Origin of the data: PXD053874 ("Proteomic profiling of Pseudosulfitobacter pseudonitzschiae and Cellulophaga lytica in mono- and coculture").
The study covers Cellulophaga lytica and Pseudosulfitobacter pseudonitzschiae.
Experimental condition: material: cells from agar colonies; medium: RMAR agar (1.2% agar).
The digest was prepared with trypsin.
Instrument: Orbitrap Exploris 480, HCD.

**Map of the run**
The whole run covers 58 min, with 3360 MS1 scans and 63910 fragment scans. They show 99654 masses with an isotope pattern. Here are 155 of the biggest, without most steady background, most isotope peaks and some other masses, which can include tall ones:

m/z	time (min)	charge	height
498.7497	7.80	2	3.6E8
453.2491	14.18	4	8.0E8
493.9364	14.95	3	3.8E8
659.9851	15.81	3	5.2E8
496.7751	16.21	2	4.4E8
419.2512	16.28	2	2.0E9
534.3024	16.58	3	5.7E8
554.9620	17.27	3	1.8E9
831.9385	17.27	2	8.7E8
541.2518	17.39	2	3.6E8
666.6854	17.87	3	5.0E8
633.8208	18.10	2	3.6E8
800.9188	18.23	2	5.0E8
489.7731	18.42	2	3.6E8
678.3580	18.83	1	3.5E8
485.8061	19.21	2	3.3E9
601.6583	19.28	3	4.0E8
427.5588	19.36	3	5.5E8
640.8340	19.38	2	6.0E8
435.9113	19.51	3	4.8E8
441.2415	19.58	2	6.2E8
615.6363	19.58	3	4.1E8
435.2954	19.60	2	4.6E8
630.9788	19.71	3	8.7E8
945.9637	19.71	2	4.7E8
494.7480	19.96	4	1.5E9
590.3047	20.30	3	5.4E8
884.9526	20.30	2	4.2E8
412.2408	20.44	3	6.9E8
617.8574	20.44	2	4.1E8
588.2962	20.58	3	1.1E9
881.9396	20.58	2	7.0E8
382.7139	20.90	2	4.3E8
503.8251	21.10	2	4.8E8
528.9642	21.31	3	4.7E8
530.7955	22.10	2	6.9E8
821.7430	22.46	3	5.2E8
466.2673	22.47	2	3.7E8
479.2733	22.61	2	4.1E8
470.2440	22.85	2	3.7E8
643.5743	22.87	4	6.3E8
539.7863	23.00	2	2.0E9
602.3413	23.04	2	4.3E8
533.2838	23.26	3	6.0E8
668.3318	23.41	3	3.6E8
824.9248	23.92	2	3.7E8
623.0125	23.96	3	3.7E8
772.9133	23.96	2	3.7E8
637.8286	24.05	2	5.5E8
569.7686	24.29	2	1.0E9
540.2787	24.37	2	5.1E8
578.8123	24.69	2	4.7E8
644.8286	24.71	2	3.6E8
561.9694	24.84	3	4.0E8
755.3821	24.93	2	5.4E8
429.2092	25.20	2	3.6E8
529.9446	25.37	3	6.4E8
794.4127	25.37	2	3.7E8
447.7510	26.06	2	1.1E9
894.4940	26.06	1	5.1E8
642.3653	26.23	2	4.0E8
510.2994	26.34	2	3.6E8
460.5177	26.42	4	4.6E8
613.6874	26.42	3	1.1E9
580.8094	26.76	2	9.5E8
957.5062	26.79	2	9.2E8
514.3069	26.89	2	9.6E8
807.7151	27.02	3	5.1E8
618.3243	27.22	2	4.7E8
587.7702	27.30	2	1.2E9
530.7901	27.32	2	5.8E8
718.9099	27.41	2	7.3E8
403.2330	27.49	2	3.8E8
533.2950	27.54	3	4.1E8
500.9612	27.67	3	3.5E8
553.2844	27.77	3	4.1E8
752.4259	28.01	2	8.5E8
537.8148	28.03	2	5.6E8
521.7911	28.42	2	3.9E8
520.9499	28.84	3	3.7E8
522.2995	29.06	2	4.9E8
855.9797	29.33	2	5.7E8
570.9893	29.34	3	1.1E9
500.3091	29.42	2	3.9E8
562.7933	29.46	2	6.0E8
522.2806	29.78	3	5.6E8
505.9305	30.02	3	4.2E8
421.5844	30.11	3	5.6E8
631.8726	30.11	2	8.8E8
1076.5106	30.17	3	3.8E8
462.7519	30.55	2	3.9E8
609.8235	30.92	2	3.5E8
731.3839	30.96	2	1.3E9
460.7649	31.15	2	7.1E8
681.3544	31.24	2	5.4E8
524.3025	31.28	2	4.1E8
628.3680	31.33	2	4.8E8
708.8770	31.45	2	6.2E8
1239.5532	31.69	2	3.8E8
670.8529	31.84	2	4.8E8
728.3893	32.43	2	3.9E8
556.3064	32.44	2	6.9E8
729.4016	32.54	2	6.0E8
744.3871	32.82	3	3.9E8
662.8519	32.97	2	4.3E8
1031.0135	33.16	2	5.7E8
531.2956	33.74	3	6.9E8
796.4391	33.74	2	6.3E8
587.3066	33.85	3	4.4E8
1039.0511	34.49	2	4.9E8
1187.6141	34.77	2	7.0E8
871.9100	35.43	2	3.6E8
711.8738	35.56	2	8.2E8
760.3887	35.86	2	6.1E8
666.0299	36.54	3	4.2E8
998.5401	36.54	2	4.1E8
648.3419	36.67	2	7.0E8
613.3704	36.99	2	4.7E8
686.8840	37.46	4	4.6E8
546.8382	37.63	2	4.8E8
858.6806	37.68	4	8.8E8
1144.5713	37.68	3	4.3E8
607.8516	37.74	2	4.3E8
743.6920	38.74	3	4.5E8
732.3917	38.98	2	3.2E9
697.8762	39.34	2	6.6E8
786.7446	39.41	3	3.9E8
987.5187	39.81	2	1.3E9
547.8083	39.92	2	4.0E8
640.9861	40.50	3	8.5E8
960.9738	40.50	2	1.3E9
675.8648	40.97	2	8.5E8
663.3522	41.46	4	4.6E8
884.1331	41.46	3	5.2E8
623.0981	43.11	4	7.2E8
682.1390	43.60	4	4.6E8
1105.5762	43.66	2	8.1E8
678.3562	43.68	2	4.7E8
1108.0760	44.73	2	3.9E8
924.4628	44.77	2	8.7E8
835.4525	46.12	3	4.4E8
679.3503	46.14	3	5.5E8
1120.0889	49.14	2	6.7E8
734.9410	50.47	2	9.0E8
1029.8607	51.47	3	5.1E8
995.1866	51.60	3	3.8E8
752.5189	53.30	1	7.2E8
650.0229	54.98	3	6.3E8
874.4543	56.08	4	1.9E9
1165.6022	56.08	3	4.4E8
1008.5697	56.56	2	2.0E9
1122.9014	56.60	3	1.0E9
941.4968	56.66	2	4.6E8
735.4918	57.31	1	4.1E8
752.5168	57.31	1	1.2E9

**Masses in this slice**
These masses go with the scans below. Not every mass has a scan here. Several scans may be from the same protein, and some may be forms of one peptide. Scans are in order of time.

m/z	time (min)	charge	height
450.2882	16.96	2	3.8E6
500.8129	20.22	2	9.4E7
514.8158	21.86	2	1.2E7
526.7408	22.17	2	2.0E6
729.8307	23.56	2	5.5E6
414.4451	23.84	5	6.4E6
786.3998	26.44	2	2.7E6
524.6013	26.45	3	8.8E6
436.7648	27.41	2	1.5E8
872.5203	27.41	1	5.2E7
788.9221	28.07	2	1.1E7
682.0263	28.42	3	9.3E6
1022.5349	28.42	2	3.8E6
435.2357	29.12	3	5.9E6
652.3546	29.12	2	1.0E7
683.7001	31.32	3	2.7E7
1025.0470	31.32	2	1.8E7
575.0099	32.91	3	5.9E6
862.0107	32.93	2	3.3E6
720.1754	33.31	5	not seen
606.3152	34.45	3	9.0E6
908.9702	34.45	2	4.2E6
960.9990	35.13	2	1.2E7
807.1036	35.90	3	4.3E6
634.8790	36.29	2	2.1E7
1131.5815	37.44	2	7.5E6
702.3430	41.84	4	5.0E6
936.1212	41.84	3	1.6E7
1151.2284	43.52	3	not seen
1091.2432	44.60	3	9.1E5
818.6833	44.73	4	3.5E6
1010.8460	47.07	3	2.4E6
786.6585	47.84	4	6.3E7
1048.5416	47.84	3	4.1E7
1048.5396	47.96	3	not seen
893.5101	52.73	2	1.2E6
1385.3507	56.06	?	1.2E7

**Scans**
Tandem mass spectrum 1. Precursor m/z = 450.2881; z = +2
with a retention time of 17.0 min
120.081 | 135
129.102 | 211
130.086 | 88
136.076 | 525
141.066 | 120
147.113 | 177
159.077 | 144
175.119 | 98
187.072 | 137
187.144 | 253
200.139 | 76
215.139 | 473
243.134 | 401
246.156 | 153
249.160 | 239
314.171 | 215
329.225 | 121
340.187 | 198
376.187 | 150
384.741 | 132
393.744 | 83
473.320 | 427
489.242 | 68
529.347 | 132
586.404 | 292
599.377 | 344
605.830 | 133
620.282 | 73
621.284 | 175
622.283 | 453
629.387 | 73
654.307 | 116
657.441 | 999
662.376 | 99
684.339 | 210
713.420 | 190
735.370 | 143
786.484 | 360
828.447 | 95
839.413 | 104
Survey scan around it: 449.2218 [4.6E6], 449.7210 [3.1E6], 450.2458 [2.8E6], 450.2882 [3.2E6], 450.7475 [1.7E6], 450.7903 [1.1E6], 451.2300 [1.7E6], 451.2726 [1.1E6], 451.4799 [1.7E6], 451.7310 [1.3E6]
Assigned peaks:
y1: 147.11
y4: 473.32
y5: 586.40
y6: 657.44
y6^2: 329.23
y7: 786.48
y7^2: 393.74
b2: 243.13
b3: 314.17
y1-H2O: 129.10
y1-NH3: 130.09
y7-H2O^2: 384.74
a2: 215.14
Putative peptide: LEALGLRK
Estimated confidence: 0.99
Close rivals: none found

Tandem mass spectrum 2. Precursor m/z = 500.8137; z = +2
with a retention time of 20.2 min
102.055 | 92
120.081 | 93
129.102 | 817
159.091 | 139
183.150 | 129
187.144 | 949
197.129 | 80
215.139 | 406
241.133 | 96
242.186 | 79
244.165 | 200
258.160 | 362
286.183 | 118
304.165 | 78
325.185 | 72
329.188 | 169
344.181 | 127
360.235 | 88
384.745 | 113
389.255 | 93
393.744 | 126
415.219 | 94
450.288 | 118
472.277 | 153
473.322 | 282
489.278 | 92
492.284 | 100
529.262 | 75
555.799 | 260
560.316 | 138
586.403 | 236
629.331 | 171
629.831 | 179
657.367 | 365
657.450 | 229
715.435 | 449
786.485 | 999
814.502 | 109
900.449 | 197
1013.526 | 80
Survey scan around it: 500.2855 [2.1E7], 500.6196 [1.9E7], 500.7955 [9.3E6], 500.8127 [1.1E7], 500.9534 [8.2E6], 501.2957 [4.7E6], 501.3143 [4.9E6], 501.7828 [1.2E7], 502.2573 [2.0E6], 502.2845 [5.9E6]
Relative to scan 1, the neutral mass is about 101.05 Da heavier. The peaks in common include that scan's y4, y5, y7 and y7^2. Shifted by that mass: scan 1's b2 to 344.18 (b3 here), b3 to 415.22 (b4 here).
Assigned peaks:
y4: 473.32
y5: 586.40
y7: 786.49
y7^2: 393.74
y8^2: 450.29
b2: 215.14
b3: 344.18
b4: 415.22
y1-H2O: 129.10
y7-H2O^2: 384.75
b2-H2O: 197.13
a2: 187.14
imm(E): 102.06
Putative peptide: TLEALGLRK
Estimated confidence: 0.99
Close rivals: none found
Probable co-eluting peptide: IKFPINEPAEGRK, charge 3, m/z 500.28; its peaks: b2 242.19, y3 360.24, b3 389.26, y4 489.28, y5 560.32, y6 657.37, y8 900.45

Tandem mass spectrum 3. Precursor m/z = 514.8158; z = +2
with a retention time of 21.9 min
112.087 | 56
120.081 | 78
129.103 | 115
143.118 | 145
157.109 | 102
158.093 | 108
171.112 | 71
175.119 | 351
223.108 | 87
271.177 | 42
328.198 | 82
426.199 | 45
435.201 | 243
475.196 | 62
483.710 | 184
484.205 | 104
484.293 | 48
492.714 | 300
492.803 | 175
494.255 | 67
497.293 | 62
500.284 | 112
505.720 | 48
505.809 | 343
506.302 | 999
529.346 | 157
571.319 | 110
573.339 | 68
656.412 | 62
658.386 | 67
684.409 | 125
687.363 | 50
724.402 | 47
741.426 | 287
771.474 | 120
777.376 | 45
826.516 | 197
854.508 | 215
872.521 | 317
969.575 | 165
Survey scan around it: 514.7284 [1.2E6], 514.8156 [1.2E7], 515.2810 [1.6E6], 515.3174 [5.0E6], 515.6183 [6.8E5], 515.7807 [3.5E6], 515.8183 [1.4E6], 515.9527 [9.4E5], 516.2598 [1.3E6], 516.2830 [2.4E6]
Assigned peaks:
y1: 175.12
y5: 529.35
y6: 658.39
y7: 771.47
y8: 872.52
b4: 500.28
b5: 571.32
b6: 684.41
b7: 741.43
b8: 854.51
y1-H2O: 157.11
y1-NH3: 158.09
y2-NH3: 271.18
y3-NH3: 328.20
b7-NH3: 724.40
a6: 656.41
a8: 826.52
parent-H2O^2: 505.81
parent-NH3^2: 506.30
int(LG-CO): 143.12
int(LG): 171.11
imm(R-NH3): 112.09
Putative peptide: RTLEALGLR
Estimated confidence: 0.99
Close rivals: none found

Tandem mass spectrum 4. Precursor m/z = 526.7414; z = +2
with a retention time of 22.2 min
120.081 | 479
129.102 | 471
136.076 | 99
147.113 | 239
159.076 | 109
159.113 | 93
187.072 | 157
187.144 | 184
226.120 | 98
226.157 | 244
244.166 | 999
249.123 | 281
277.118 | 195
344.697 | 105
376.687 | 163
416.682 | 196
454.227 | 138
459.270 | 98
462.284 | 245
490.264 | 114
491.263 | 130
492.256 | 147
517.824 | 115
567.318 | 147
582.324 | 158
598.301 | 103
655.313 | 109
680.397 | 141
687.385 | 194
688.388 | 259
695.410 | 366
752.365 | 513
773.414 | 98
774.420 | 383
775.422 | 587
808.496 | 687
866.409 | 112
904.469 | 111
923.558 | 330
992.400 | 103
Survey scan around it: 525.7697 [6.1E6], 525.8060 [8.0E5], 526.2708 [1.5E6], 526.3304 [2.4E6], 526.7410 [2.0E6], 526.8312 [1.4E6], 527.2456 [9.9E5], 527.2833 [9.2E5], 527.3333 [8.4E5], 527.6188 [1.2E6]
Assigned peaks:
y1: 147.11
y5: 655.31
y6: 752.37
y6^2: 376.69
y7: 866.41
b2: 187.07
y1-H2O: 129.10
a2: 159.08
imm(Y): 136.08
Putative peptide: ADNPYDMVK
Estimated confidence: 0.99
Close rivals: none found
Probable co-eluting peptide: KPQIDILPK, charge 2, m/z 526.33; its peaks: b2 226.16, y2 244.17, b5 582.32, b6 695.41, b7 808.50, y8 923.56

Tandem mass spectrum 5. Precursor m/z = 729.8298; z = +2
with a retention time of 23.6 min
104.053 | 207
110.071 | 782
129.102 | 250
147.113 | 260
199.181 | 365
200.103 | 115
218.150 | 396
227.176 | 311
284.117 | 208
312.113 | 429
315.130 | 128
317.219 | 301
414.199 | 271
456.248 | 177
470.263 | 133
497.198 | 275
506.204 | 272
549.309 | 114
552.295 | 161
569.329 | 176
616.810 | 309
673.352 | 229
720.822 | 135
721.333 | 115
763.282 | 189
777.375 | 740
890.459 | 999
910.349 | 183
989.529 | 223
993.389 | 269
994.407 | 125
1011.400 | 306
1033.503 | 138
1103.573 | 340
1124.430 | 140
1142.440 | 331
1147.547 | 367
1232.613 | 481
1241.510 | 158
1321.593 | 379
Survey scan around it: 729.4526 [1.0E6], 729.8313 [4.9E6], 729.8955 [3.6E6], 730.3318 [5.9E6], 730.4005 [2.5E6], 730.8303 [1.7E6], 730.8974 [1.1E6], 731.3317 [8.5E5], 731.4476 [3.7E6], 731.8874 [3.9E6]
Assigned peaks:
y1: 147.11
y2: 218.15
y3: 317.22
y5: 549.31
y9: 1033.50
y10: 1147.55
y11: 1321.59
b2: 312.11
b6: 763.28
b7: 910.35
b8: 1011.40
b8^2: 506.20
b9: 1142.44
b10: 1241.51
y1-H2O: 129.10
b8-H2O: 993.39
b8-H2O^2: 497.20
b9-H2O: 1124.43
a2: 284.12
parent-H2O^2: 720.82
imm(M): 104.05
imm(H): 110.07
Putative peptide: HC[+71.0371]NSSYFTMVAK
Estimated confidence: 0.90
Close rivals: none found
Probable co-eluting peptide: ILENVISEEEKR, charge 2, m/z 729.89; its peaks: b2 227.18, b4 470.26, b5 569.33, y6 777.38, y7 890.46, y8 989.53, y9 1103.57, y10 1232.61

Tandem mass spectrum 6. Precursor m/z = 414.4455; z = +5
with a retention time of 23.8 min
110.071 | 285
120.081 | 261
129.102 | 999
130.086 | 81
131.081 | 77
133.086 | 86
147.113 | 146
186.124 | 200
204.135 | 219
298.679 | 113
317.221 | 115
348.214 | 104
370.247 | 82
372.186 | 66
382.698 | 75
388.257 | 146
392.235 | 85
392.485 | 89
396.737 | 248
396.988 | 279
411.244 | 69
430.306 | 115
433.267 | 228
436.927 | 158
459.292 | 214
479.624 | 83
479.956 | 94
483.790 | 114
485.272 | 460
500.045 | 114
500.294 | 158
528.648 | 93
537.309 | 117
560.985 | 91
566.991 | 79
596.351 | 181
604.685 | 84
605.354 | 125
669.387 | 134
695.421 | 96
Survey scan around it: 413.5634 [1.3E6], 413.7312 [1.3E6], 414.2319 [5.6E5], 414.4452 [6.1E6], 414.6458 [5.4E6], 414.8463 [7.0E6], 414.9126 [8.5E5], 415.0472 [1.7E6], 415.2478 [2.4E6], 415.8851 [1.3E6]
Assigned peaks: none made
Putative peptide: not identified

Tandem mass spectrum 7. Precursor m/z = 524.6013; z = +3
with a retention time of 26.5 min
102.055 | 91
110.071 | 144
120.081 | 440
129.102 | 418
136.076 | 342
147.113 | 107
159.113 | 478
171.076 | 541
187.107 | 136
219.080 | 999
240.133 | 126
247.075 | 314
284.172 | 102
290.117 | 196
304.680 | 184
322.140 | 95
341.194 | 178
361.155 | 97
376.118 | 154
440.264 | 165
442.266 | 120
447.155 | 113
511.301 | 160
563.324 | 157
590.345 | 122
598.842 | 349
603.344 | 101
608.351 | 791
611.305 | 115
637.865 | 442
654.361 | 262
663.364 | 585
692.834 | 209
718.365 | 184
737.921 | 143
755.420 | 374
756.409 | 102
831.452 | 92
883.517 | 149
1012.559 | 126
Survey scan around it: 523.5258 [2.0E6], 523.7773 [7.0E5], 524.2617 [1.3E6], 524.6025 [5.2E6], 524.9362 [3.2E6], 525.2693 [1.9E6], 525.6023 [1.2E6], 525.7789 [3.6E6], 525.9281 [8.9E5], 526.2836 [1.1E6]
Assigned peaks:
y1: 147.11
y2: 284.17
y3: 341.19
y4: 440.26
y5: 511.30
y6: 608.35
y6^2: 304.68
y7: 755.42
y8: 883.52
y8^2: 442.27
y9: 1012.56
y10^2: 563.32
y11^2: 598.84
y12^2: 663.36
b2: 247.08
b3: 376.12
b4: 447.16
y1-H2O: 129.10
y12-H2O^2: 654.36
a2: 219.08
imm(E): 102.06
imm(H): 110.07
imm(F): 120.08
Putative peptide: DMEALEKFPAVGHK
Estimated confidence: 0.99
Close rivals: none found

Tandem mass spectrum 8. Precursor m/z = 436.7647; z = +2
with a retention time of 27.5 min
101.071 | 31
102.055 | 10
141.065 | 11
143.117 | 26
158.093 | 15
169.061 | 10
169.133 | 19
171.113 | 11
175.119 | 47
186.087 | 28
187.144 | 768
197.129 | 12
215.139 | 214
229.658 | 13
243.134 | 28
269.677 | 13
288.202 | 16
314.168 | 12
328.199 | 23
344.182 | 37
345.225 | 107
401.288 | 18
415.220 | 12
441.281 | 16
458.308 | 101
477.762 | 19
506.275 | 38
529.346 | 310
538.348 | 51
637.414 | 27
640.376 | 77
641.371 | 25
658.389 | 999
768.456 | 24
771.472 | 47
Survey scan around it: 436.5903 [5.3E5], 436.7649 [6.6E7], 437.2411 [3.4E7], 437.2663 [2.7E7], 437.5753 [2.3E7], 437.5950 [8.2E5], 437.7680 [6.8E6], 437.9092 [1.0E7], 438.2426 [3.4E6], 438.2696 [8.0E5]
Relative to scan 2, the neutral mass is about 128.10 Da lighter. Shared peaks include scan 2's b2, b3 and b4. Shifted by that mass: scan 2's y4 to 345.23 (y3 here), y5 to 458.31 (y4 here), y7 to 658.39 (y6 here).
Assigned peaks:
y1: 175.12
y2: 288.20
y3: 345.23
y4: 458.31
y4^2: 229.66
y5: 529.35
y6: 658.39
y7: 771.47
b2: 215.14
b3: 344.18
b4: 415.22
y1-NH3: 158.09
y3-NH3: 328.20
y4-NH3: 441.28
y6-H2O: 640.38
b2-H2O: 197.13
a2: 187.14
int(LG-CO): 143.12
int(LG): 171.11
int(LE): 243.13
imm(E): 102.06
Putative peptide: TLEALGLR
Estimated confidence: 0.99
Close rivals: none found
Probable co-eluting peptide: ANLGGEMVHIIR, charge 3, m/z 437.24; its peaks: b2 186.09, y3 401.29, y4 538.35, y5 637.41, y6 768.46

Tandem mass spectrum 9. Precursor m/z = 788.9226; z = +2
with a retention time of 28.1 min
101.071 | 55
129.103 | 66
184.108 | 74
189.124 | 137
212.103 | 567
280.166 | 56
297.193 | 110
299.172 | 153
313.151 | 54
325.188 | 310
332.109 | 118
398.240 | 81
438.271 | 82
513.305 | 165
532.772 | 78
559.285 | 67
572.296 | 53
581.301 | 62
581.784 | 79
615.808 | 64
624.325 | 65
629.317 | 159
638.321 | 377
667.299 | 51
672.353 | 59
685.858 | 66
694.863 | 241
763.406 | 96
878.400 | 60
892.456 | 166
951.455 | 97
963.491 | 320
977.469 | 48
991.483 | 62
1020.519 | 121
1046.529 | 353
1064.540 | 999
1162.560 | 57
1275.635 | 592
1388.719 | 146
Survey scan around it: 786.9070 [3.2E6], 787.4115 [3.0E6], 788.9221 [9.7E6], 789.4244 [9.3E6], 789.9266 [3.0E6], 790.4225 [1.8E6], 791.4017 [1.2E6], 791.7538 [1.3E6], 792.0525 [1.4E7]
Assigned peaks:
y2: 189.12
y5: 513.31
b3: 299.17
b4: 398.24
b7: 763.41
b8: 892.46
b9: 963.49
b10: 1064.54
b10^2: 532.77
b11^2: 581.30
b12: 1275.64
b12^2: 638.32
b13: 1388.72
b13^2: 694.86
b10-H2O: 1046.53
b11-H2O^2: 572.30
b12-H2O^2: 629.32
b13-H2O^2: 685.86
int(PN-CO): 184.11
int(PN): 212.10
int(TPN): 313.15
int(PNI): 325.19
int(PNIL): 438.27
imm(Q): 101.07
Putative peptide: IGQVVEHEATPNILG
Estimated confidence: 0.99
Close rivals: none found

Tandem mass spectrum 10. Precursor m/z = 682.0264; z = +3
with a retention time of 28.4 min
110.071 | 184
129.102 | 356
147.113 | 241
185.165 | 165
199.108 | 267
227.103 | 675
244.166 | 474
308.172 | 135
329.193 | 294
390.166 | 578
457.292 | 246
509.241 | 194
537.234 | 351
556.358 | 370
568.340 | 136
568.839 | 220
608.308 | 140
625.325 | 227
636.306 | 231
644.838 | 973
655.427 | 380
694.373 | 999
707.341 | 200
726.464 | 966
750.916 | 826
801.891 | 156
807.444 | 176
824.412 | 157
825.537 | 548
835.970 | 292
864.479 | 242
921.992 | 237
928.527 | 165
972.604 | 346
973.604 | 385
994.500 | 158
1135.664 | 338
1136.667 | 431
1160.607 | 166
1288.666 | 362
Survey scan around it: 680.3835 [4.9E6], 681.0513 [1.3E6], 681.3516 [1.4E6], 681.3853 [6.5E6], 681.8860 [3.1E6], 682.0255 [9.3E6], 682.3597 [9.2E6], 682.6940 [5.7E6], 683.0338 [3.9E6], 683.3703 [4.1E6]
Assigned peaks:
y1: 147.11
y2: 244.17
y9: 994.50
y17^3: 625.33
b3: 308.17
b8: 824.41
b15^2: 801.89
y1-H2O: 129.10
imm(H): 110.07
Putative peptide: GIHGLSQMLIDEHNGVVPK
Estimated confidence: 0.90
Close rivals: GGSNGGLLVGATMTQRPDLAK with an M+1 precursor [0.05]

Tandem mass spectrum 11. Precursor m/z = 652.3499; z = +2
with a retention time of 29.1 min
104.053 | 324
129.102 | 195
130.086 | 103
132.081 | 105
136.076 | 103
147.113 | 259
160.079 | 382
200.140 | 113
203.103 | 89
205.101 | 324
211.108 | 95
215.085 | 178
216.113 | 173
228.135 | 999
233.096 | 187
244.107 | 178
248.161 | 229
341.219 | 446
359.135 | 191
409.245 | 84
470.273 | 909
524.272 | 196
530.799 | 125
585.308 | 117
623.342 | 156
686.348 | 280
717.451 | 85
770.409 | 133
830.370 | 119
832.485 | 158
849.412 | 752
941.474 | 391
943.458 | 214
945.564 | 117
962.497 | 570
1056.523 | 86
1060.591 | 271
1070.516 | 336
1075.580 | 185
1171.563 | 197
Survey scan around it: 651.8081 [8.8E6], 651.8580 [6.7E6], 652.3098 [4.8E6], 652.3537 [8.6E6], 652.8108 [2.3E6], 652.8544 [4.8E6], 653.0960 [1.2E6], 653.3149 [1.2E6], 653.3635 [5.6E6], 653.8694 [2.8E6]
Assigned peaks:
y1: 147.11
y2: 248.16
y6: 717.45
y7: 832.49
y8: 945.56
y9: 1060.59
y9^2: 530.80
b2: 244.11
b3: 359.14
b7: 830.37
b8: 943.46
y1-H2O: 129.10
y1-NH3: 130.09
a2: 216.11
Putative peptide: GWDLDKDIITK
Estimated confidence: 0.99
Close rivals: none found
Probable co-eluting peptide: MTEGNFVDYVK, charge 2, m/z 651.81; its peaks: b2 233.10, y3 409.25, y4 524.27, y5 623.34, y6 770.41, y8 941.47, y9 1070.52, y10 1171.56

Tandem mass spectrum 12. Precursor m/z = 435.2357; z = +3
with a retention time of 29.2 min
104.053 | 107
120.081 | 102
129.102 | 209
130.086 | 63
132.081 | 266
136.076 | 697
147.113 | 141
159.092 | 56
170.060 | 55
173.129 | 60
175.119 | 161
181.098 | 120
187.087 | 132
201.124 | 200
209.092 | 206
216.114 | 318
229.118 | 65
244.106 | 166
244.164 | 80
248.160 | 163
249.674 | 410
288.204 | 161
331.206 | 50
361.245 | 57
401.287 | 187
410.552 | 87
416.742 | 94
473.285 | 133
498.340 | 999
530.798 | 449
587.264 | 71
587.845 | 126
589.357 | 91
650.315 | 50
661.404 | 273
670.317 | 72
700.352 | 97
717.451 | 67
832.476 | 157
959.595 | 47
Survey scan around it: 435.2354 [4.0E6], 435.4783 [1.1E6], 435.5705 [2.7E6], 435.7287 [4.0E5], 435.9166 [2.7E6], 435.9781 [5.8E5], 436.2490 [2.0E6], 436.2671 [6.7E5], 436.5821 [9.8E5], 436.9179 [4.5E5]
The same neutral mass as scan 11, at another charge and at about the same time. Shared peaks include scan 11's b2, y1, y2, y6, y7 and y9^2.
Assigned peaks:
y1: 147.11
y2: 248.16
y3: 361.25
y5: 589.36
y6: 717.45
y7: 832.48
y7^2: 416.74
y8^2: 473.29
y9^2: 530.80
b2: 244.11
y1-H2O: 129.10
y1-NH3: 130.09
a2: 216.11
imm(W): 159.09
Putative peptide: GWDLDKDIITK
Estimated confidence: 0.99
Close rivals: none found

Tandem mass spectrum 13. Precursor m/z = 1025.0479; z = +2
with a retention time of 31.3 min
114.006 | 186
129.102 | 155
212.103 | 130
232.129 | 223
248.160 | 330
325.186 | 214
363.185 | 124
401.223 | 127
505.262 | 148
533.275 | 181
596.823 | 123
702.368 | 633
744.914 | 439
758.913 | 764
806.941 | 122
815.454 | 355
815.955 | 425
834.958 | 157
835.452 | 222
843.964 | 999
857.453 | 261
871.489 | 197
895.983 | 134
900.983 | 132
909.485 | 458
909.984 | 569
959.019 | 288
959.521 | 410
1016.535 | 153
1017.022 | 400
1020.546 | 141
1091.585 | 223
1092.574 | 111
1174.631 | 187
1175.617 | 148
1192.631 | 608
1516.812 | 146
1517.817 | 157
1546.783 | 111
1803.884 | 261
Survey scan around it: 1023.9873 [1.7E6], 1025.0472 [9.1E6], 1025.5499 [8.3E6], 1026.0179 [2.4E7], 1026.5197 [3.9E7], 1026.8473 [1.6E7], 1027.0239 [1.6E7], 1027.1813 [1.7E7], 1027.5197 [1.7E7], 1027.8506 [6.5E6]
Assigned peaks:
y2: 232.13
y5: 533.28
y8: 857.45
b9: 1020.55
b10: 1091.59
b11: 1192.63
b11^2: 596.82
b13^2: 702.37
b14: 1516.81
b14^2: 758.91
b15^2: 815.45
b16^2: 843.96
b17^2: 909.49
b18^2: 959.02
b11-H2O: 1174.63
b11-NH3: 1175.62
b15-NH3^2: 806.94
b16-H2O^2: 834.96
b16-NH3^2: 835.45
parent-NH3^2: 1016.54
int(PN): 212.10
int(PNI): 325.19
int(LGMV): 401.22
b15^2 iso1: 815.96
b17^2 iso1: 909.98
b18^2 iso1: 959.52
b14 iso1: 1517.82
Putative peptide: KIGQVVEHEATPNILGMVN
Estimated confidence: 0.99
Close rivals: none found

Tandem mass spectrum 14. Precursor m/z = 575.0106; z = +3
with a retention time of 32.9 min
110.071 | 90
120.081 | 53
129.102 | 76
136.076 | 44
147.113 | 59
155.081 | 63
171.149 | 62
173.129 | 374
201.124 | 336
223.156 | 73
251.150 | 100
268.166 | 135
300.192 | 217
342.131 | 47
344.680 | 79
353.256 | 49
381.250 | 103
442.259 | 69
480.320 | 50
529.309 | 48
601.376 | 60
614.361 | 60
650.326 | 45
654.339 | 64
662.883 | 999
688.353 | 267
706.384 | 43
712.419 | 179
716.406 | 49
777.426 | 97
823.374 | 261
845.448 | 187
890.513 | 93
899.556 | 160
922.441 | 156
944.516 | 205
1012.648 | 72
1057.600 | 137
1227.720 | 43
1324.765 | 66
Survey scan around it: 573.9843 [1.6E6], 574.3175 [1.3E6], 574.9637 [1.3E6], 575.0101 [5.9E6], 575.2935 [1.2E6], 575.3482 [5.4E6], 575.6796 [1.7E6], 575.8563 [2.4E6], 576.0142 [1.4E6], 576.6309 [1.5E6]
Assigned peaks:
y5: 601.38
y6: 716.41
y7: 845.45
y8: 944.52
y9: 1057.60
y9^2: 529.31
y11^2: 614.36
y12: 1324.77
y12^2: 662.88
y13^2: 712.42
b2: 201.12
b3: 300.19
b4-H2O: 381.25
a2: 173.13
int(PG): 155.08
int(PGL): 268.17
int(PGLLV): 480.32
Putative peptide: SLVVPGLLVEDKQGIR
Estimated confidence: 0.99
Close rivals: none found

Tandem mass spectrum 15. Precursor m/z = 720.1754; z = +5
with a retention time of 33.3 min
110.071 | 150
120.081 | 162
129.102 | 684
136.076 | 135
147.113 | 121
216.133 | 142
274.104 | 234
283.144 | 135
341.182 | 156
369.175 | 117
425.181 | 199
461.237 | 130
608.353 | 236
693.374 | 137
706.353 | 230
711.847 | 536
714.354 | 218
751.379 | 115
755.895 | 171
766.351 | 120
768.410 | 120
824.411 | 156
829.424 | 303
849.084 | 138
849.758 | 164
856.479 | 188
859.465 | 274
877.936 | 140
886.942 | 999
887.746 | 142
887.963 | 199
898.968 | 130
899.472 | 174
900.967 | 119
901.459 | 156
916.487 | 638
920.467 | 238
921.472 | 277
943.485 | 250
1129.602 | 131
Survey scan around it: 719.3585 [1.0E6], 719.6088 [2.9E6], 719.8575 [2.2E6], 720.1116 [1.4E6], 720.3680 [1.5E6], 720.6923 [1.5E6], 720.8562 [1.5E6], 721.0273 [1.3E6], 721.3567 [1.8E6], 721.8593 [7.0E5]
Assigned peaks:
y1: 147.11
y6: 608.35
y16^2: 898.97
y21^3: 768.41
y23^3: 849.76
b7: 693.37
b8: 824.41
b17^2: 900.97
b20^3: 714.35
y1-H2O: 129.10
b9-NH3: 920.47
int(PKD): 341.18
imm(H): 110.07
imm(F): 120.08
y16^2 iso1: 899.47
b9-NH3 iso1: 921.47
Putative peptide: GIHGLSQMLIDEHNGVVPKDMEALEKFPAVGHK
Estimated confidence: 0.90
Close rivals: none found

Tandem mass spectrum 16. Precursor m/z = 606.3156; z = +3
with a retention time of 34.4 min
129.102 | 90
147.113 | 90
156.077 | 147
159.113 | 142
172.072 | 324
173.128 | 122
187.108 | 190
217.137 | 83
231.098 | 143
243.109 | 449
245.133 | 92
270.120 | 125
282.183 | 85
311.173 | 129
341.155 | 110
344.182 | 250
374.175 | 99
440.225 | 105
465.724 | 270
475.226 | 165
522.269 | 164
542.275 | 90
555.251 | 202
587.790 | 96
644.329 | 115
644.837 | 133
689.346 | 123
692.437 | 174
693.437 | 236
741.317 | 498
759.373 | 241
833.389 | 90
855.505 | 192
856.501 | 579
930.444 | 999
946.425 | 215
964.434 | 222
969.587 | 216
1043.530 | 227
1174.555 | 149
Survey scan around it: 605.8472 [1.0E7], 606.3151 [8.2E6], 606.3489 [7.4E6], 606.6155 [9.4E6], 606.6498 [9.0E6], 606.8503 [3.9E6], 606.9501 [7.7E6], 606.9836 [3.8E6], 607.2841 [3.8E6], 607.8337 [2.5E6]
Assigned peaks:
y1: 147.11
y5: 522.27
y8: 833.39
y9: 930.44
y9^2: 465.72
y10: 1043.53
y11: 1174.56
y11^2: 587.79
y12^2: 644.33
y14^2: 759.37
b2: 187.11
y1-H2O: 129.10
b3-H2O: 282.18
a2: 159.11
int(ITE): 344.18
int(ELM): 374.18
y12^2 iso1: 644.84
Putative peptide: VSITELMLPSHSNFGGK
Estimated confidence: 0.99
Close rivals: none found

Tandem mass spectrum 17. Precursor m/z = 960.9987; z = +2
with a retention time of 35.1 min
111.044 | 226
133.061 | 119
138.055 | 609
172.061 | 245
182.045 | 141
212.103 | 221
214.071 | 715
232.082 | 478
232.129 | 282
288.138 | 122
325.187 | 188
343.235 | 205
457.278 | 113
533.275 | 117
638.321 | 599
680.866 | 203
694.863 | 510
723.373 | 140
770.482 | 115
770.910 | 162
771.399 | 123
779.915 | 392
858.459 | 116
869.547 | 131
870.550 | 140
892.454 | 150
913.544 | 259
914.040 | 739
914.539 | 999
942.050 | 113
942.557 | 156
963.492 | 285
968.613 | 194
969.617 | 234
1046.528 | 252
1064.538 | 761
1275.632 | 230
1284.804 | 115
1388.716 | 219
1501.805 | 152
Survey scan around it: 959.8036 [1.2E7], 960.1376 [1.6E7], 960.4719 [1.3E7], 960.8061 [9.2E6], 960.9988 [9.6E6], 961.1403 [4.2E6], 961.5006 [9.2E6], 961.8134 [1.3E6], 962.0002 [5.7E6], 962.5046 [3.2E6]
Against scan 13, the neutral mass is about 128.10 Da lighter. The peaks in common include that scan's y2 and y5. Shifted by that mass, divided by the ion's charge: that scan's b9 to 892.45 (b8 here), b10 to 963.49 (b9 here), b11 to 1064.54 (b10 here), b13^2 to 638.32 (b12^2 here), b14 to 1388.72 (b13 here).
Assigned peaks:
y1: 133.06
y2: 232.13
y5: 533.28
b8: 892.45
b9: 963.49
b10: 1064.54
b12: 1275.63
b12^2: 638.32
b13: 1388.72
b13^2: 694.86
b14: 1501.81
b15^2: 779.92
b10-H2O: 1046.53
b15-H2O^2: 770.91
b15-NH3^2: 771.40
int(GMV): 288.14
int(PNI): 325.19
Putative peptide: IGQVVEHEATPNILGMVN
Estimated confidence: 0.99
Close rivals: none found

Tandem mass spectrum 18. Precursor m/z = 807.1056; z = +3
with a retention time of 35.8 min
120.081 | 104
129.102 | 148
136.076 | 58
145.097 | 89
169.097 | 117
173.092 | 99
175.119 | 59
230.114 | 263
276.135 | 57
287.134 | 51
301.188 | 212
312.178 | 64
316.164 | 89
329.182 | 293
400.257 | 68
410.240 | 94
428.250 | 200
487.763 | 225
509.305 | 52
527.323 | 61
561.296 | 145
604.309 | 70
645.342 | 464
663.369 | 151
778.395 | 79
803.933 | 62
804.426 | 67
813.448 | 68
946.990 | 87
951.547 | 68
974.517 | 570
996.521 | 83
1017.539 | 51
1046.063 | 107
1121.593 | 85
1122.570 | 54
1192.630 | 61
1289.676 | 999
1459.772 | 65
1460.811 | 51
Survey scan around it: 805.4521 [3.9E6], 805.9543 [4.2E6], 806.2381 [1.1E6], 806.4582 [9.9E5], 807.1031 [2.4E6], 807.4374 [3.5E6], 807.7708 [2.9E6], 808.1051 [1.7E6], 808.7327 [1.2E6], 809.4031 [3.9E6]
Assigned peaks:
y1: 175.12
y2: 312.18
y5: 663.37
y6: 778.40
y8: 974.52
y8^2: 487.76
y9: 1121.59
y9^2: 561.30
y10: 1192.63
y11: 1289.68
y11^2: 645.34
y13: 1459.77
y14^2: 803.93
y17^2: 946.99
y18^2: 996.52
y19^2: 1046.06
b2: 173.09
b3: 230.11
b4: 329.18
b5: 428.25
b6: 527.32
b9: 813.45
b11: 1017.54
b5-H2O: 410.24
b6-H2O: 509.31
a2: 145.10
a4: 301.19
a5: 400.26
int(PA): 169.10
int(AFG): 276.14
int(SQA): 287.13
int(PAF): 316.16
imm(F): 120.08
Putative peptide: TAGVVVSQAFGIPAFPVDTHIHR
Estimated confidence: 0.99
Close rivals: none found

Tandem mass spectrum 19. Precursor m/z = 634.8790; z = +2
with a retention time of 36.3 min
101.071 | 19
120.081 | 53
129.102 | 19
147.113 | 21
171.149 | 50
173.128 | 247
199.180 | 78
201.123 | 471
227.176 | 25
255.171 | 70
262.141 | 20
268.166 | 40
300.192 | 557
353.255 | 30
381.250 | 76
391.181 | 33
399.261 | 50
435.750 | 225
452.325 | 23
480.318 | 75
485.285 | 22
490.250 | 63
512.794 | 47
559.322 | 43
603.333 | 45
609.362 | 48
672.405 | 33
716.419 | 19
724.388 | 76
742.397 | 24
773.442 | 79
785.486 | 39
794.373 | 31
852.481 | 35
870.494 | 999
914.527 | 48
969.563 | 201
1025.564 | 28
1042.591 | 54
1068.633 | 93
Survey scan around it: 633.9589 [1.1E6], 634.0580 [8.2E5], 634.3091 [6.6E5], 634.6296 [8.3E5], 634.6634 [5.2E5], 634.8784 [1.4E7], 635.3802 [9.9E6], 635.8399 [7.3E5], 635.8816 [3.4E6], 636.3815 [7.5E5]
Relative to scan 14, the neutral mass is about 454.27 Da lighter. The peaks in common include that scan's b2 and b3. Shifted by that mass: that scan's y5 to 147.11 (y1 here), y6 to 262.14 (y2 here), y7 to 391.18 (y3 here), y8 to 490.25 (y4 here), y9 to 603.33 (y5 here).
Assigned peaks:
y1: 147.11
y2: 262.14
y3: 391.18
y4: 490.25
y5: 603.33
y6: 716.42
y7: 773.44
y8: 870.49
y8^2: 435.75
y9: 969.56
y9^2: 485.29
y10: 1068.63
b2: 201.12
b3: 300.19
b4: 399.26
y1-H2O: 129.10
y8-H2O: 852.48
b4-H2O: 381.25
a2: 173.13
int(LL-CO): 199.18
int(LL): 227.18
int(PGL): 268.17
int(PGLLV): 480.32
int(PGLLVE): 609.36
Putative peptide: SLVVPGLLVEDK
Estimated confidence: 0.99
Close rivals: none found

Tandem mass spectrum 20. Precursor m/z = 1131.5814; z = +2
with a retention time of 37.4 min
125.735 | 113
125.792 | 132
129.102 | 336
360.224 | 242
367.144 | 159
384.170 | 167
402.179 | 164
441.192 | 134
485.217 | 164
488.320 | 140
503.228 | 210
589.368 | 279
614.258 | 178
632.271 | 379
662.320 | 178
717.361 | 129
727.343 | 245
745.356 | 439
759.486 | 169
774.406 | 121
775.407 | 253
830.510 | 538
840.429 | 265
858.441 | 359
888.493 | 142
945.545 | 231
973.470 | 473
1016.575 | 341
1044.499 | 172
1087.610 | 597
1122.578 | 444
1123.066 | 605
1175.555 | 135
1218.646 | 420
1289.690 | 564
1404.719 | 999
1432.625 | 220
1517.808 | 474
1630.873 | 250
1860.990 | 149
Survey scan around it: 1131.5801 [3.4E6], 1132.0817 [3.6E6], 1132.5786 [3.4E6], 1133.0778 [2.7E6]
Assigned peaks: none made
Putative peptide: unknown

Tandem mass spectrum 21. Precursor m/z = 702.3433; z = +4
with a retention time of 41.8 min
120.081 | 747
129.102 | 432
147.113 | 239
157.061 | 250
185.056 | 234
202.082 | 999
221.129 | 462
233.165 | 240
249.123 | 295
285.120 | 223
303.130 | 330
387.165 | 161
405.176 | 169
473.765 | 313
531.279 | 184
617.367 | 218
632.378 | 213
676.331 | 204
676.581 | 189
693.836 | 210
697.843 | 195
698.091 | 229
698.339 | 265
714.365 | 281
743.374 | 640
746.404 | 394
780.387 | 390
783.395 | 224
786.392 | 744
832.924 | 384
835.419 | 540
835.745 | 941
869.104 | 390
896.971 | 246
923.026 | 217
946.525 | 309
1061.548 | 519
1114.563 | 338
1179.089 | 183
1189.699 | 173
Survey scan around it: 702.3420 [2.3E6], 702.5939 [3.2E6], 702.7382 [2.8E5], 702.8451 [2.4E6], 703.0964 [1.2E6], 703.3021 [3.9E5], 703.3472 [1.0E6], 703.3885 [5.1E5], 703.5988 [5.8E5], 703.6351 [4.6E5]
Assigned peaks:
y1: 147.11
y5: 617.37
y6: 746.40
y8: 946.53
y8^2: 473.77
y9: 1061.55
y9^2: 531.28
y13^2: 783.40
y14^2: 832.92
y15^2: 896.97
y18^3: 714.37
y19^2: 1114.56
y19^3: 743.37
y20^2: 1179.09
y20^3: 786.39
y21^3: 835.42
y22^3: 869.10
b2: 202.08
b3: 303.13
y1-H2O: 129.10
b2-NH3: 185.06
b3-H2O: 285.12
parent-H2O^4: 697.84
parent-NH3^4: 698.09
int(TF-CO): 221.13
int(TF): 249.12
imm(F): 120.08
parent-NH3^4 iso1: 698.34
Putative peptide: SNTFESSNFKVEDFLDSLEKENVK
Estimated confidence: 0.99
Close rivals: none found

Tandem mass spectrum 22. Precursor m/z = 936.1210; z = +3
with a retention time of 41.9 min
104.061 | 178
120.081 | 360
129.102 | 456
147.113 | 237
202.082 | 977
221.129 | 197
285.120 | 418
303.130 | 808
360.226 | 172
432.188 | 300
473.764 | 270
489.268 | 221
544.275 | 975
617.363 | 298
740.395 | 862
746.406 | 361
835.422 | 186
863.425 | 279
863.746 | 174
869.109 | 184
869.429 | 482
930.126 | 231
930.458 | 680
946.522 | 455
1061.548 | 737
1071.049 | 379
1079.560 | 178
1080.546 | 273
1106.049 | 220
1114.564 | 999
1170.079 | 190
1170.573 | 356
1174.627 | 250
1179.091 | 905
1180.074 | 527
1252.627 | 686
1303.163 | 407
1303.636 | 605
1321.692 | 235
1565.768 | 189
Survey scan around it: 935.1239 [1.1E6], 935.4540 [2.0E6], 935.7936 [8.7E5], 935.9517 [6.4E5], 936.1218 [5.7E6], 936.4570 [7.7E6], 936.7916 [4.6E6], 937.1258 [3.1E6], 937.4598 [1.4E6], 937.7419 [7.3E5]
Same neutral mass as scan 21, at another charge and at about the same time. Recurring here: scan 21's y1, y5, y6, y8, y8^2, y9, y19^2 and y20^2.
Assigned peaks:
y1: 147.11
y3: 360.23
y4: 489.27
y5: 617.36
y6: 746.41
y8: 946.52
y8^2: 473.76
y9: 1061.55
y10: 1174.63
y11: 1321.69
y13: 1565.77
y18^2: 1071.05
y19^2: 1114.56
y20^2: 1179.09
y21^2: 1252.63
b2: 202.08
b3: 303.13
y1-H2O: 129.10
y19-NH3^2: 1106.05
y20-H2O^2: 1170.08
y20-NH3^2: 1170.57
b3-H2O: 285.12
b4-H2O: 432.19
parent-H2O^3: 930.13
imm(F): 120.08
parent-H2O^3 iso1: 930.46
Putative peptide: SNTFESSNFKVEDFLDSLEKENVK
Estimated confidence: 0.99
Close rivals: none found

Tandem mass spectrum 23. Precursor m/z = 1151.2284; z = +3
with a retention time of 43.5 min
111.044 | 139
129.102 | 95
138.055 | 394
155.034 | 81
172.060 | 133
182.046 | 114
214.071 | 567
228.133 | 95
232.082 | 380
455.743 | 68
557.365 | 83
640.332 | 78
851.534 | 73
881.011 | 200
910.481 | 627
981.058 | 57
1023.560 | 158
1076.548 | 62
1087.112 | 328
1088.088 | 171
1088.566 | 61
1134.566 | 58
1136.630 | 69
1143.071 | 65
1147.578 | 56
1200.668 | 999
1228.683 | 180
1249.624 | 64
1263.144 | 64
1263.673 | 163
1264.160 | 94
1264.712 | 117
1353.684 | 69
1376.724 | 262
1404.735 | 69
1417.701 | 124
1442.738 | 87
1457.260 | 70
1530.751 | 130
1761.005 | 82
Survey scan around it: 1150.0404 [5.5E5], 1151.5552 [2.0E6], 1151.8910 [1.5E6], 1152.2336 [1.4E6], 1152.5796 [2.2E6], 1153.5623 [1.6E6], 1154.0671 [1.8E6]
Assigned peaks: none made
Putative peptide: no reliable match

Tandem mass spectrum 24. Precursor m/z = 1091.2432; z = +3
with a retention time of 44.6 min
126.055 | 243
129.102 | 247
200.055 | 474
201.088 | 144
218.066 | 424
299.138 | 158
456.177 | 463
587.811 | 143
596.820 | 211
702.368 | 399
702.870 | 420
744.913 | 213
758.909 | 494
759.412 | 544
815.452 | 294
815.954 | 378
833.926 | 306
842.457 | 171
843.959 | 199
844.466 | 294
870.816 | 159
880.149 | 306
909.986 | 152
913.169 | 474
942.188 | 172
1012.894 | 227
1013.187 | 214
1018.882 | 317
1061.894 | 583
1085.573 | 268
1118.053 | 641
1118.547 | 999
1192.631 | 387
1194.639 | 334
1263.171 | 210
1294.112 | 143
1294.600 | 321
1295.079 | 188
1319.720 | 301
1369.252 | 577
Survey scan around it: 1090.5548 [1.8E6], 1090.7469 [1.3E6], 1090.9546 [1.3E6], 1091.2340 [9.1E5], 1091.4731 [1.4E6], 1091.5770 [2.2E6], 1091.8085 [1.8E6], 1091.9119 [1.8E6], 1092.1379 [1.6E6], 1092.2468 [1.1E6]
Against scan 13, this peptide measures about 1222.63 Da heavier. Shared peaks include that scan's b11, b11^2, b13^2, b14^2, b15^2 and b16^2.
Assigned peaks:
b11: 1192.63
b11^2: 596.82
b13^2: 702.37
b14^2: 758.91
b15^2: 815.45
b16^2: 843.96
y2-H2O: 201.09
b11-H2O^2: 587.81
b13^2 iso1: 702.87
b14^2 iso1: 759.41
b15^2 iso1: 815.95
b16^2 iso1: 844.47
Putative peptide: KIGQVVEHEATPNILGMVNKVEHLVSTEEA
Estimated confidence: 0.60
Close rivals: anything else [0.40]

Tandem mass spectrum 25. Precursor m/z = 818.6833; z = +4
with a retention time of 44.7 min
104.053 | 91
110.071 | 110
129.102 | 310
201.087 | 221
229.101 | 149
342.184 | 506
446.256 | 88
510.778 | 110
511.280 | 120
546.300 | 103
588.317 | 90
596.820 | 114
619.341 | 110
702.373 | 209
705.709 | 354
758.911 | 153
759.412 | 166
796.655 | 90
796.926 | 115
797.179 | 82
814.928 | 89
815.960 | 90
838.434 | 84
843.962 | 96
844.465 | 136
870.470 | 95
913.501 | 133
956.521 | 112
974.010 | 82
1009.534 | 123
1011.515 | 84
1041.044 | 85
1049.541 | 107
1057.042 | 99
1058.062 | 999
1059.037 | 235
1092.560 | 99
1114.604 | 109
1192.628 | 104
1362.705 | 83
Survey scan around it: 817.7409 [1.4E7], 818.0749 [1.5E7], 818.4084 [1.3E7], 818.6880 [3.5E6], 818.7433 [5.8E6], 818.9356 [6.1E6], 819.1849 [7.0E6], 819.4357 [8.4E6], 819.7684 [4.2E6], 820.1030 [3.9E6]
Relative to scan 13, the neutral mass is about 1222.62 Da heavier. Recurring here: scan 13's b11, b11^2, b13^2, b14^2 and b16^2.
Assigned peaks:
b8^2: 446.26
b9^2: 510.78
b10^2: 546.30
b11: 1192.63
b11^2: 596.82
b13^2: 702.37
b14^2: 758.91
b16^2: 843.96
y2-H2O: 201.09
imm(M): 104.05
imm(H): 110.07
b9^2 iso1: 511.28
b14^2 iso1: 759.41
b16^2 iso1: 844.47
Putative peptide: KIGQVVEHEATPNILGMVNKVEHLVSTEEA
Estimated confidence: 0.60
Close rivals: anything else [0.40]
Probable co-eluting peptide: MPIPAGTIAELSGYVTHVGNTSLK, charge 3, m/z 819.43; its peaks: b2 229.10, b3 342.18, y6 619.34, y9 956.52, y13 1362.71

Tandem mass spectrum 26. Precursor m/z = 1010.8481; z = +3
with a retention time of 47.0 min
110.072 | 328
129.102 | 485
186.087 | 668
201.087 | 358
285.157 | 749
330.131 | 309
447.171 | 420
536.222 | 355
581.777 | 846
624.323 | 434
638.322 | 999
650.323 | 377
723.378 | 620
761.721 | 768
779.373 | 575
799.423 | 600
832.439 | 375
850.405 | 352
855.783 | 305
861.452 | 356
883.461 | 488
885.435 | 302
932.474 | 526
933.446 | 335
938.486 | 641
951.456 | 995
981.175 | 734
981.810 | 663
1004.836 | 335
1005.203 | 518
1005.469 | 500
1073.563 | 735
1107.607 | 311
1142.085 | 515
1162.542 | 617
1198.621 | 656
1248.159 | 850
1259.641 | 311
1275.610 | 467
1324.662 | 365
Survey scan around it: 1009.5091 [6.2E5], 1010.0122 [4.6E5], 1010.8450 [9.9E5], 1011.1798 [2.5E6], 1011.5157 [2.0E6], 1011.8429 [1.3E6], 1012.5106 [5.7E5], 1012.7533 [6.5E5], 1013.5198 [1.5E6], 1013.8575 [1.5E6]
Assigned peaks:
y5: 536.22
y8: 885.44
y23^2: 1259.64
b2: 186.09
b3: 285.16
b6: 650.32
b7: 779.37
b8: 850.41
b9: 951.46
b11: 1162.54
b11^2: 581.78
b12: 1275.61
b12^2: 638.32
b14^2: 723.38
b20^2: 1073.56
b21^2: 1142.09
b22^2: 1198.62
b23^2: 1248.16
y2-H2O: 201.09
y3-H2O: 330.13
b9-H2O: 933.45
parent-H2O^3: 1004.84
int(STEE): 447.17
imm(H): 110.07
Putative peptide: GQVVEHEATPNILGMVNKVEHLVSTEEA
Estimated confidence: 0.99
Close rivals: none found

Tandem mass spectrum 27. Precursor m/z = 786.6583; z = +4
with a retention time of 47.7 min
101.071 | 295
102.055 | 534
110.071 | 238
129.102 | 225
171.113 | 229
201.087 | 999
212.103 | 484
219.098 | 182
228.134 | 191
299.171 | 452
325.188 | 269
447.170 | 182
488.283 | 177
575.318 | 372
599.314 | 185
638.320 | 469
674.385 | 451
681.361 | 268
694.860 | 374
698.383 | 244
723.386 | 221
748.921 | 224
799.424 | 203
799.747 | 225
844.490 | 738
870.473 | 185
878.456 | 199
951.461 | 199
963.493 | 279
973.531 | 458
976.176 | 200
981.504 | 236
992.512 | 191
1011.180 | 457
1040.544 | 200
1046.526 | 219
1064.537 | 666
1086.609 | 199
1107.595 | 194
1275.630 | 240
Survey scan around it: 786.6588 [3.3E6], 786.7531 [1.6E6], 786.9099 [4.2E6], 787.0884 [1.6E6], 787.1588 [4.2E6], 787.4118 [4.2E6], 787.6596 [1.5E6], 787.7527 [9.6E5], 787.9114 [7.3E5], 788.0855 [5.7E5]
Compared with scan 26, the neutral mass is about 113.08 Da heavier. Shifted by that mass, divided by the ion's charge: that scan's b2 to 299.17 (b3 here), b8 to 963.49 (b9 here), b9 to 1064.54 (b10 here), b11 to 1275.63 (b12 here), b11^2 to 638.32 (b12^2 here).
Assigned peaks:
y2: 219.10
y16^2: 878.46
y19^2: 1040.54
b2: 171.11
b3: 299.17
b9: 963.49
b10: 1064.54
b12: 1275.63
b12^2: 638.32
b13^2: 694.86
b22^3: 799.42
y2-H2O: 201.09
b10-H2O: 1046.53
int(PNI): 325.19
int(STEE): 447.17
imm(Q): 101.07
imm(E): 102.06
imm(H): 110.07
Putative peptide: IGQVVEHEATPNILGMVNKVEHLVSTEEA
Estimated confidence: 0.90
Close rivals: none found

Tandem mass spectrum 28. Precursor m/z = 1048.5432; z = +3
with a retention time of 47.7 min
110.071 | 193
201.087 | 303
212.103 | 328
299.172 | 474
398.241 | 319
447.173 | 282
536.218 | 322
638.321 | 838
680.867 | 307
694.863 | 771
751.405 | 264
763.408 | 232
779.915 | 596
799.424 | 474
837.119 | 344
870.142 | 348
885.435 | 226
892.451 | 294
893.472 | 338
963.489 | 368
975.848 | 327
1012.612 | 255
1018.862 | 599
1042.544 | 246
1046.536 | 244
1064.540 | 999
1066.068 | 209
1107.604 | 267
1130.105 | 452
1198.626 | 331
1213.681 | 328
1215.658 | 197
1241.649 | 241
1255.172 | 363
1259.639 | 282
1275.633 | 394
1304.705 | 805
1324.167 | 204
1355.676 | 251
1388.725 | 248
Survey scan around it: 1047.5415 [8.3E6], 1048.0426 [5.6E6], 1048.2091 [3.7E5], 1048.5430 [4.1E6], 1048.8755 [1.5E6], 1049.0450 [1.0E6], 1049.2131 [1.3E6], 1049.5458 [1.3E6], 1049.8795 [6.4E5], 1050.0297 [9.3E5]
The same neutral mass as scan 27, in a different charge state and at about the same time. Recurring here: scan 27's b3, b9, b10, b12, b12^2 and b13^2.
Assigned peaks:
y5: 536.22
y8: 885.44
y11: 1241.65
y12: 1355.68
y23^2: 1259.64
y24^2: 1324.17
b3: 299.17
b4: 398.24
b7: 763.41
b8: 892.45
b9: 963.49
b10: 1064.54
b12: 1275.63
b12^2: 638.32
b13: 1388.73
b13^2: 694.86
b14^2: 751.41
b15^2: 779.92
b21^2: 1130.11
b22^2: 1198.63
b23^2: 1255.17
b24^2: 1304.71
y2-H2O: 201.09
b10-H2O: 1046.54
parent-H2O^3: 1042.54
int(PN): 212.10
int(STEE): 447.17
imm(H): 110.07
Putative peptide: IGQVVEHEATPNILGMVNKVEHLVSTEEA
Estimated confidence: 0.99
Close rivals: none found

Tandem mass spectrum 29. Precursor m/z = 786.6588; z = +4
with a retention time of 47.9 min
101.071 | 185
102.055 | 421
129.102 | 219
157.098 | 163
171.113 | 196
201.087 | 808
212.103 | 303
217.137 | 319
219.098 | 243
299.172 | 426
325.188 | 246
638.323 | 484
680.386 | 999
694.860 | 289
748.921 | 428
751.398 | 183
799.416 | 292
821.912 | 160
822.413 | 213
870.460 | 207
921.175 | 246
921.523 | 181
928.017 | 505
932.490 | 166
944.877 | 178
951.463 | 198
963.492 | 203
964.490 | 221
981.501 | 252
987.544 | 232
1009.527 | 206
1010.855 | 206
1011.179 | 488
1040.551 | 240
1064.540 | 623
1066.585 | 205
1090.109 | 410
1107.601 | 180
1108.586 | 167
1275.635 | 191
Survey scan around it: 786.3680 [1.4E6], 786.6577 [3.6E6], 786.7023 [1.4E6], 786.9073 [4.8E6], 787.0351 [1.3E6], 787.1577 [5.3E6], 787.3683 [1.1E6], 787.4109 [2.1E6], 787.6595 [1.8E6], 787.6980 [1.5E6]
The same neutral mass as scan 28, in a different charge state and at about the same time. Recurring here: scan 28's b3, b9, b10, b12, b12^2, b13^2 and b14^2.
Assigned peaks:
y2: 219.10
y15^2: 821.91
y19^2: 1040.55
y28^3: 1010.86
b2: 171.11
b3: 299.17
b9: 963.49
b10: 1064.54
b12: 1275.64
b12^2: 638.32
b13^2: 694.86
b14^2: 751.40
b22^3: 799.42
y2-H2O: 201.09
int(PNI): 325.19
imm(Q): 101.07
imm(E): 102.06
y15^2 iso1: 822.41
b9 iso1: 964.49
Putative peptide: IGQVVEHEATPNILGMVNKVEHLVSTEEA
Estimated confidence: 0.90
Close rivals: none found

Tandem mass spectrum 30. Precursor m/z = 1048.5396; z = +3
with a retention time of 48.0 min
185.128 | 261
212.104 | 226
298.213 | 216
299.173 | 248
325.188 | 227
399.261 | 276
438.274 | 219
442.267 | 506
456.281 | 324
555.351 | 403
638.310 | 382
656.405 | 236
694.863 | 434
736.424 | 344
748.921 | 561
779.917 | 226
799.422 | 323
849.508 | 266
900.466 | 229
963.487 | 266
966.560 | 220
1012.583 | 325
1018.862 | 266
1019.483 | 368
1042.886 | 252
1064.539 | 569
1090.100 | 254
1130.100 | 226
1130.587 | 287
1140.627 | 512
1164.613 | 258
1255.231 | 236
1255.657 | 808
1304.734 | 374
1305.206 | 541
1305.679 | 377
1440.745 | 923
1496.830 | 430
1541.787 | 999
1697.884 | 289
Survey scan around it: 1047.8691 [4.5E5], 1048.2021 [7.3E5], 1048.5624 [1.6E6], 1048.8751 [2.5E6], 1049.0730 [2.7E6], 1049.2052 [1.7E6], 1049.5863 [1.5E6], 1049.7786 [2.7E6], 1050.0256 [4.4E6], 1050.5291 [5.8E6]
Same neutral mass as scan 27, at another charge and at about the same time. The peaks in common include that scan's b3, b9, b10 and b13^2.
Assigned peaks:
b3: 299.17
b9: 963.49
b10: 1064.54
b13^2: 694.86
b15^2: 779.92
b21^2: 1130.10
b15-NH3: 1541.79
int(PNI): 325.19
int(PNIL): 438.27
Putative peptide: IGQVVEHEATPNILGMVNKVEHLVSTEEA
Estimated confidence: 0.90
Close rivals: none found

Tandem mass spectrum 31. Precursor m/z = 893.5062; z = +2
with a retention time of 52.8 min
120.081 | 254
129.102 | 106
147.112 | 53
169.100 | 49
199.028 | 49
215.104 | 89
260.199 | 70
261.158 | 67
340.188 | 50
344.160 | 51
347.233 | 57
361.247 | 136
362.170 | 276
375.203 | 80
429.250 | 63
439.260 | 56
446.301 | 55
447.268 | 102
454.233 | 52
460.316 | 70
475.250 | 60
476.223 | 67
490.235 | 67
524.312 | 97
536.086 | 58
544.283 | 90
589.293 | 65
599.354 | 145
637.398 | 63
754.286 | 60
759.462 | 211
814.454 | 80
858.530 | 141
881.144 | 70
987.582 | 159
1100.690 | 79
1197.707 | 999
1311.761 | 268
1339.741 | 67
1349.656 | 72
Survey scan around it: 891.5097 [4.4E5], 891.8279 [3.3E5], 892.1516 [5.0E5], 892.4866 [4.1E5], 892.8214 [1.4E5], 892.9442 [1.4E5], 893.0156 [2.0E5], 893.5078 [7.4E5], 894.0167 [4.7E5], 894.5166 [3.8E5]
Assigned peaks:
y1: 147.11
y2: 260.20
y3: 361.25
y4: 460.32
y7: 759.46
y8: 858.53
y9: 987.58
y11: 1197.71
y11^2: 599.35
y12: 1311.76
b2: 215.10
b3: 362.17
b4: 475.25
b5: 589.29
y1-H2O: 129.10
b3-H2O: 344.16
int(FL): 261.16
int(PIE): 340.19
int(FLN): 375.20
int(NPIE): 454.23
imm(F): 120.08
Putative peptide: VDFLNPIEVGELVTLK
Estimated confidence: 0.99
Close rivals: none found

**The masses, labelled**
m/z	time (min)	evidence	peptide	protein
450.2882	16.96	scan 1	LEALGLRK	rpmD
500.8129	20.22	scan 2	TLEALGLRK	rpmD
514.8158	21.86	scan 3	RTLEALGLR	rpmD
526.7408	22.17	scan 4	ADNPYDMVK	nth
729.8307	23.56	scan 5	HC[+71.0371]NSSYFTMVAK	Thioesterase superfamily protein (F0RGG9)
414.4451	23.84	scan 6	unlabelled	-
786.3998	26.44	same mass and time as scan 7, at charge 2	DMEALEKFPAVGHK	nth
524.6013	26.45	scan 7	DMEALEKFPAVGHK	nth
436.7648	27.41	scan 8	TLEALGLR	rpmD
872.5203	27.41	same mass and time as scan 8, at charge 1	TLEALGLR	rpmD
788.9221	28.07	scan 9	IGQVVEHEATPNILG	rpmD
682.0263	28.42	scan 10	GIHGLSQMLIDEHNGVVPK	nth
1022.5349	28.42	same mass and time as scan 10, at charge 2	GIHGLSQMLIDEHNGVVPK	nth
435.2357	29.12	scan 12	GWDLDKDIITK	nth
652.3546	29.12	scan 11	GWDLDKDIITK	nth
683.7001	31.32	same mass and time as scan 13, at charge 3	KIGQVVEHEATPNILGMVN	rpmD
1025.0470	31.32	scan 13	KIGQVVEHEATPNILGMVN	rpmD
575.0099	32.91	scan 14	SLVVPGLLVEDKQGIR	Thioesterase superfamily protein (F0RGG9)
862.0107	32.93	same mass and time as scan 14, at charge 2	SLVVPGLLVEDKQGIR	Thioesterase superfamily protein (F0RGG9)
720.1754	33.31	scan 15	GIHGLSQMLIDEHNGVVPKDMEALEKFPAVGHK	nth
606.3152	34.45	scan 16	VSITELMLPSHSNFGGK	Thioesterase superfamily protein (F0RGG9)
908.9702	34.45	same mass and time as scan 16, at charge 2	VSITELMLPSHSNFGGK	Thioesterase superfamily protein (F0RGG9)
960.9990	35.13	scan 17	IGQVVEHEATPNILGMVN	rpmD
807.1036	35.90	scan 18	TAGVVVSQAFGIPAFPVDTHIHR	nth
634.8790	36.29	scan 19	SLVVPGLLVEDK	Thioesterase superfamily protein (F0RGG9)
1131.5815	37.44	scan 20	unlabelled	-
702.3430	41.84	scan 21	SNTFESSNFKVEDFLDSLEKENVK	Thioesterase superfamily protein (F0RGG9)
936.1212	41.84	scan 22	SNTFESSNFKVEDFLDSLEKENVK	Thioesterase superfamily protein (F0RGG9)
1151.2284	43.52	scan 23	unlabelled	-
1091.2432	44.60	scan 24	KIGQVVEHEATPNILGMVNKVEHLVSTEEA (uncertain)	rpmD, if the peptide is right
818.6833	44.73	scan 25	KIGQVVEHEATPNILGMVNKVEHLVSTEEA (uncertain)	rpmD, if the peptide is right
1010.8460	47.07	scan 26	GQVVEHEATPNILGMVNKVEHLVSTEEA	rpmD
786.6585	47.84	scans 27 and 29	IGQVVEHEATPNILGMVNKVEHLVSTEEA	rpmD
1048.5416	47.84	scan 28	IGQVVEHEATPNILGMVNKVEHLVSTEEA	rpmD
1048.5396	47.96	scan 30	IGQVVEHEATPNILGMVNKVEHLVSTEEA	rpmD
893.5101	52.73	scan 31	VDFLNPIEVGELVTLK	Thioesterase superfamily protein (F0RGG9)
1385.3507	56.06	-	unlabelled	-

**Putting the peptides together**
- Scans 1, 2, 3, 8, 9, 13, 17, 26, 27, 28, 29 and 30: 9 peptides of Large ribosomal subunit protein uL30 (rpmD, F0RF10). These scans cover residues 21-59 of its 59 residues. Scans 24 and 25 may belong here too.
- Scans 4, 7, 10, 11, 12, 15 and 18: 6 peptides of Endonuclease III (nth, F0RAI7). These scans cover residues 59-67, 89-144 and 192-202 of its 220 residues.
- Scans 5, 14, 16, 19, 21, 22 and 31: 6 peptides of Thioesterase superfamily protein (Celly_0159, F0RGG9). These scans cover residues 12-28, 62-77, 106-117, 123-138 and 154-177 of its 181 residues.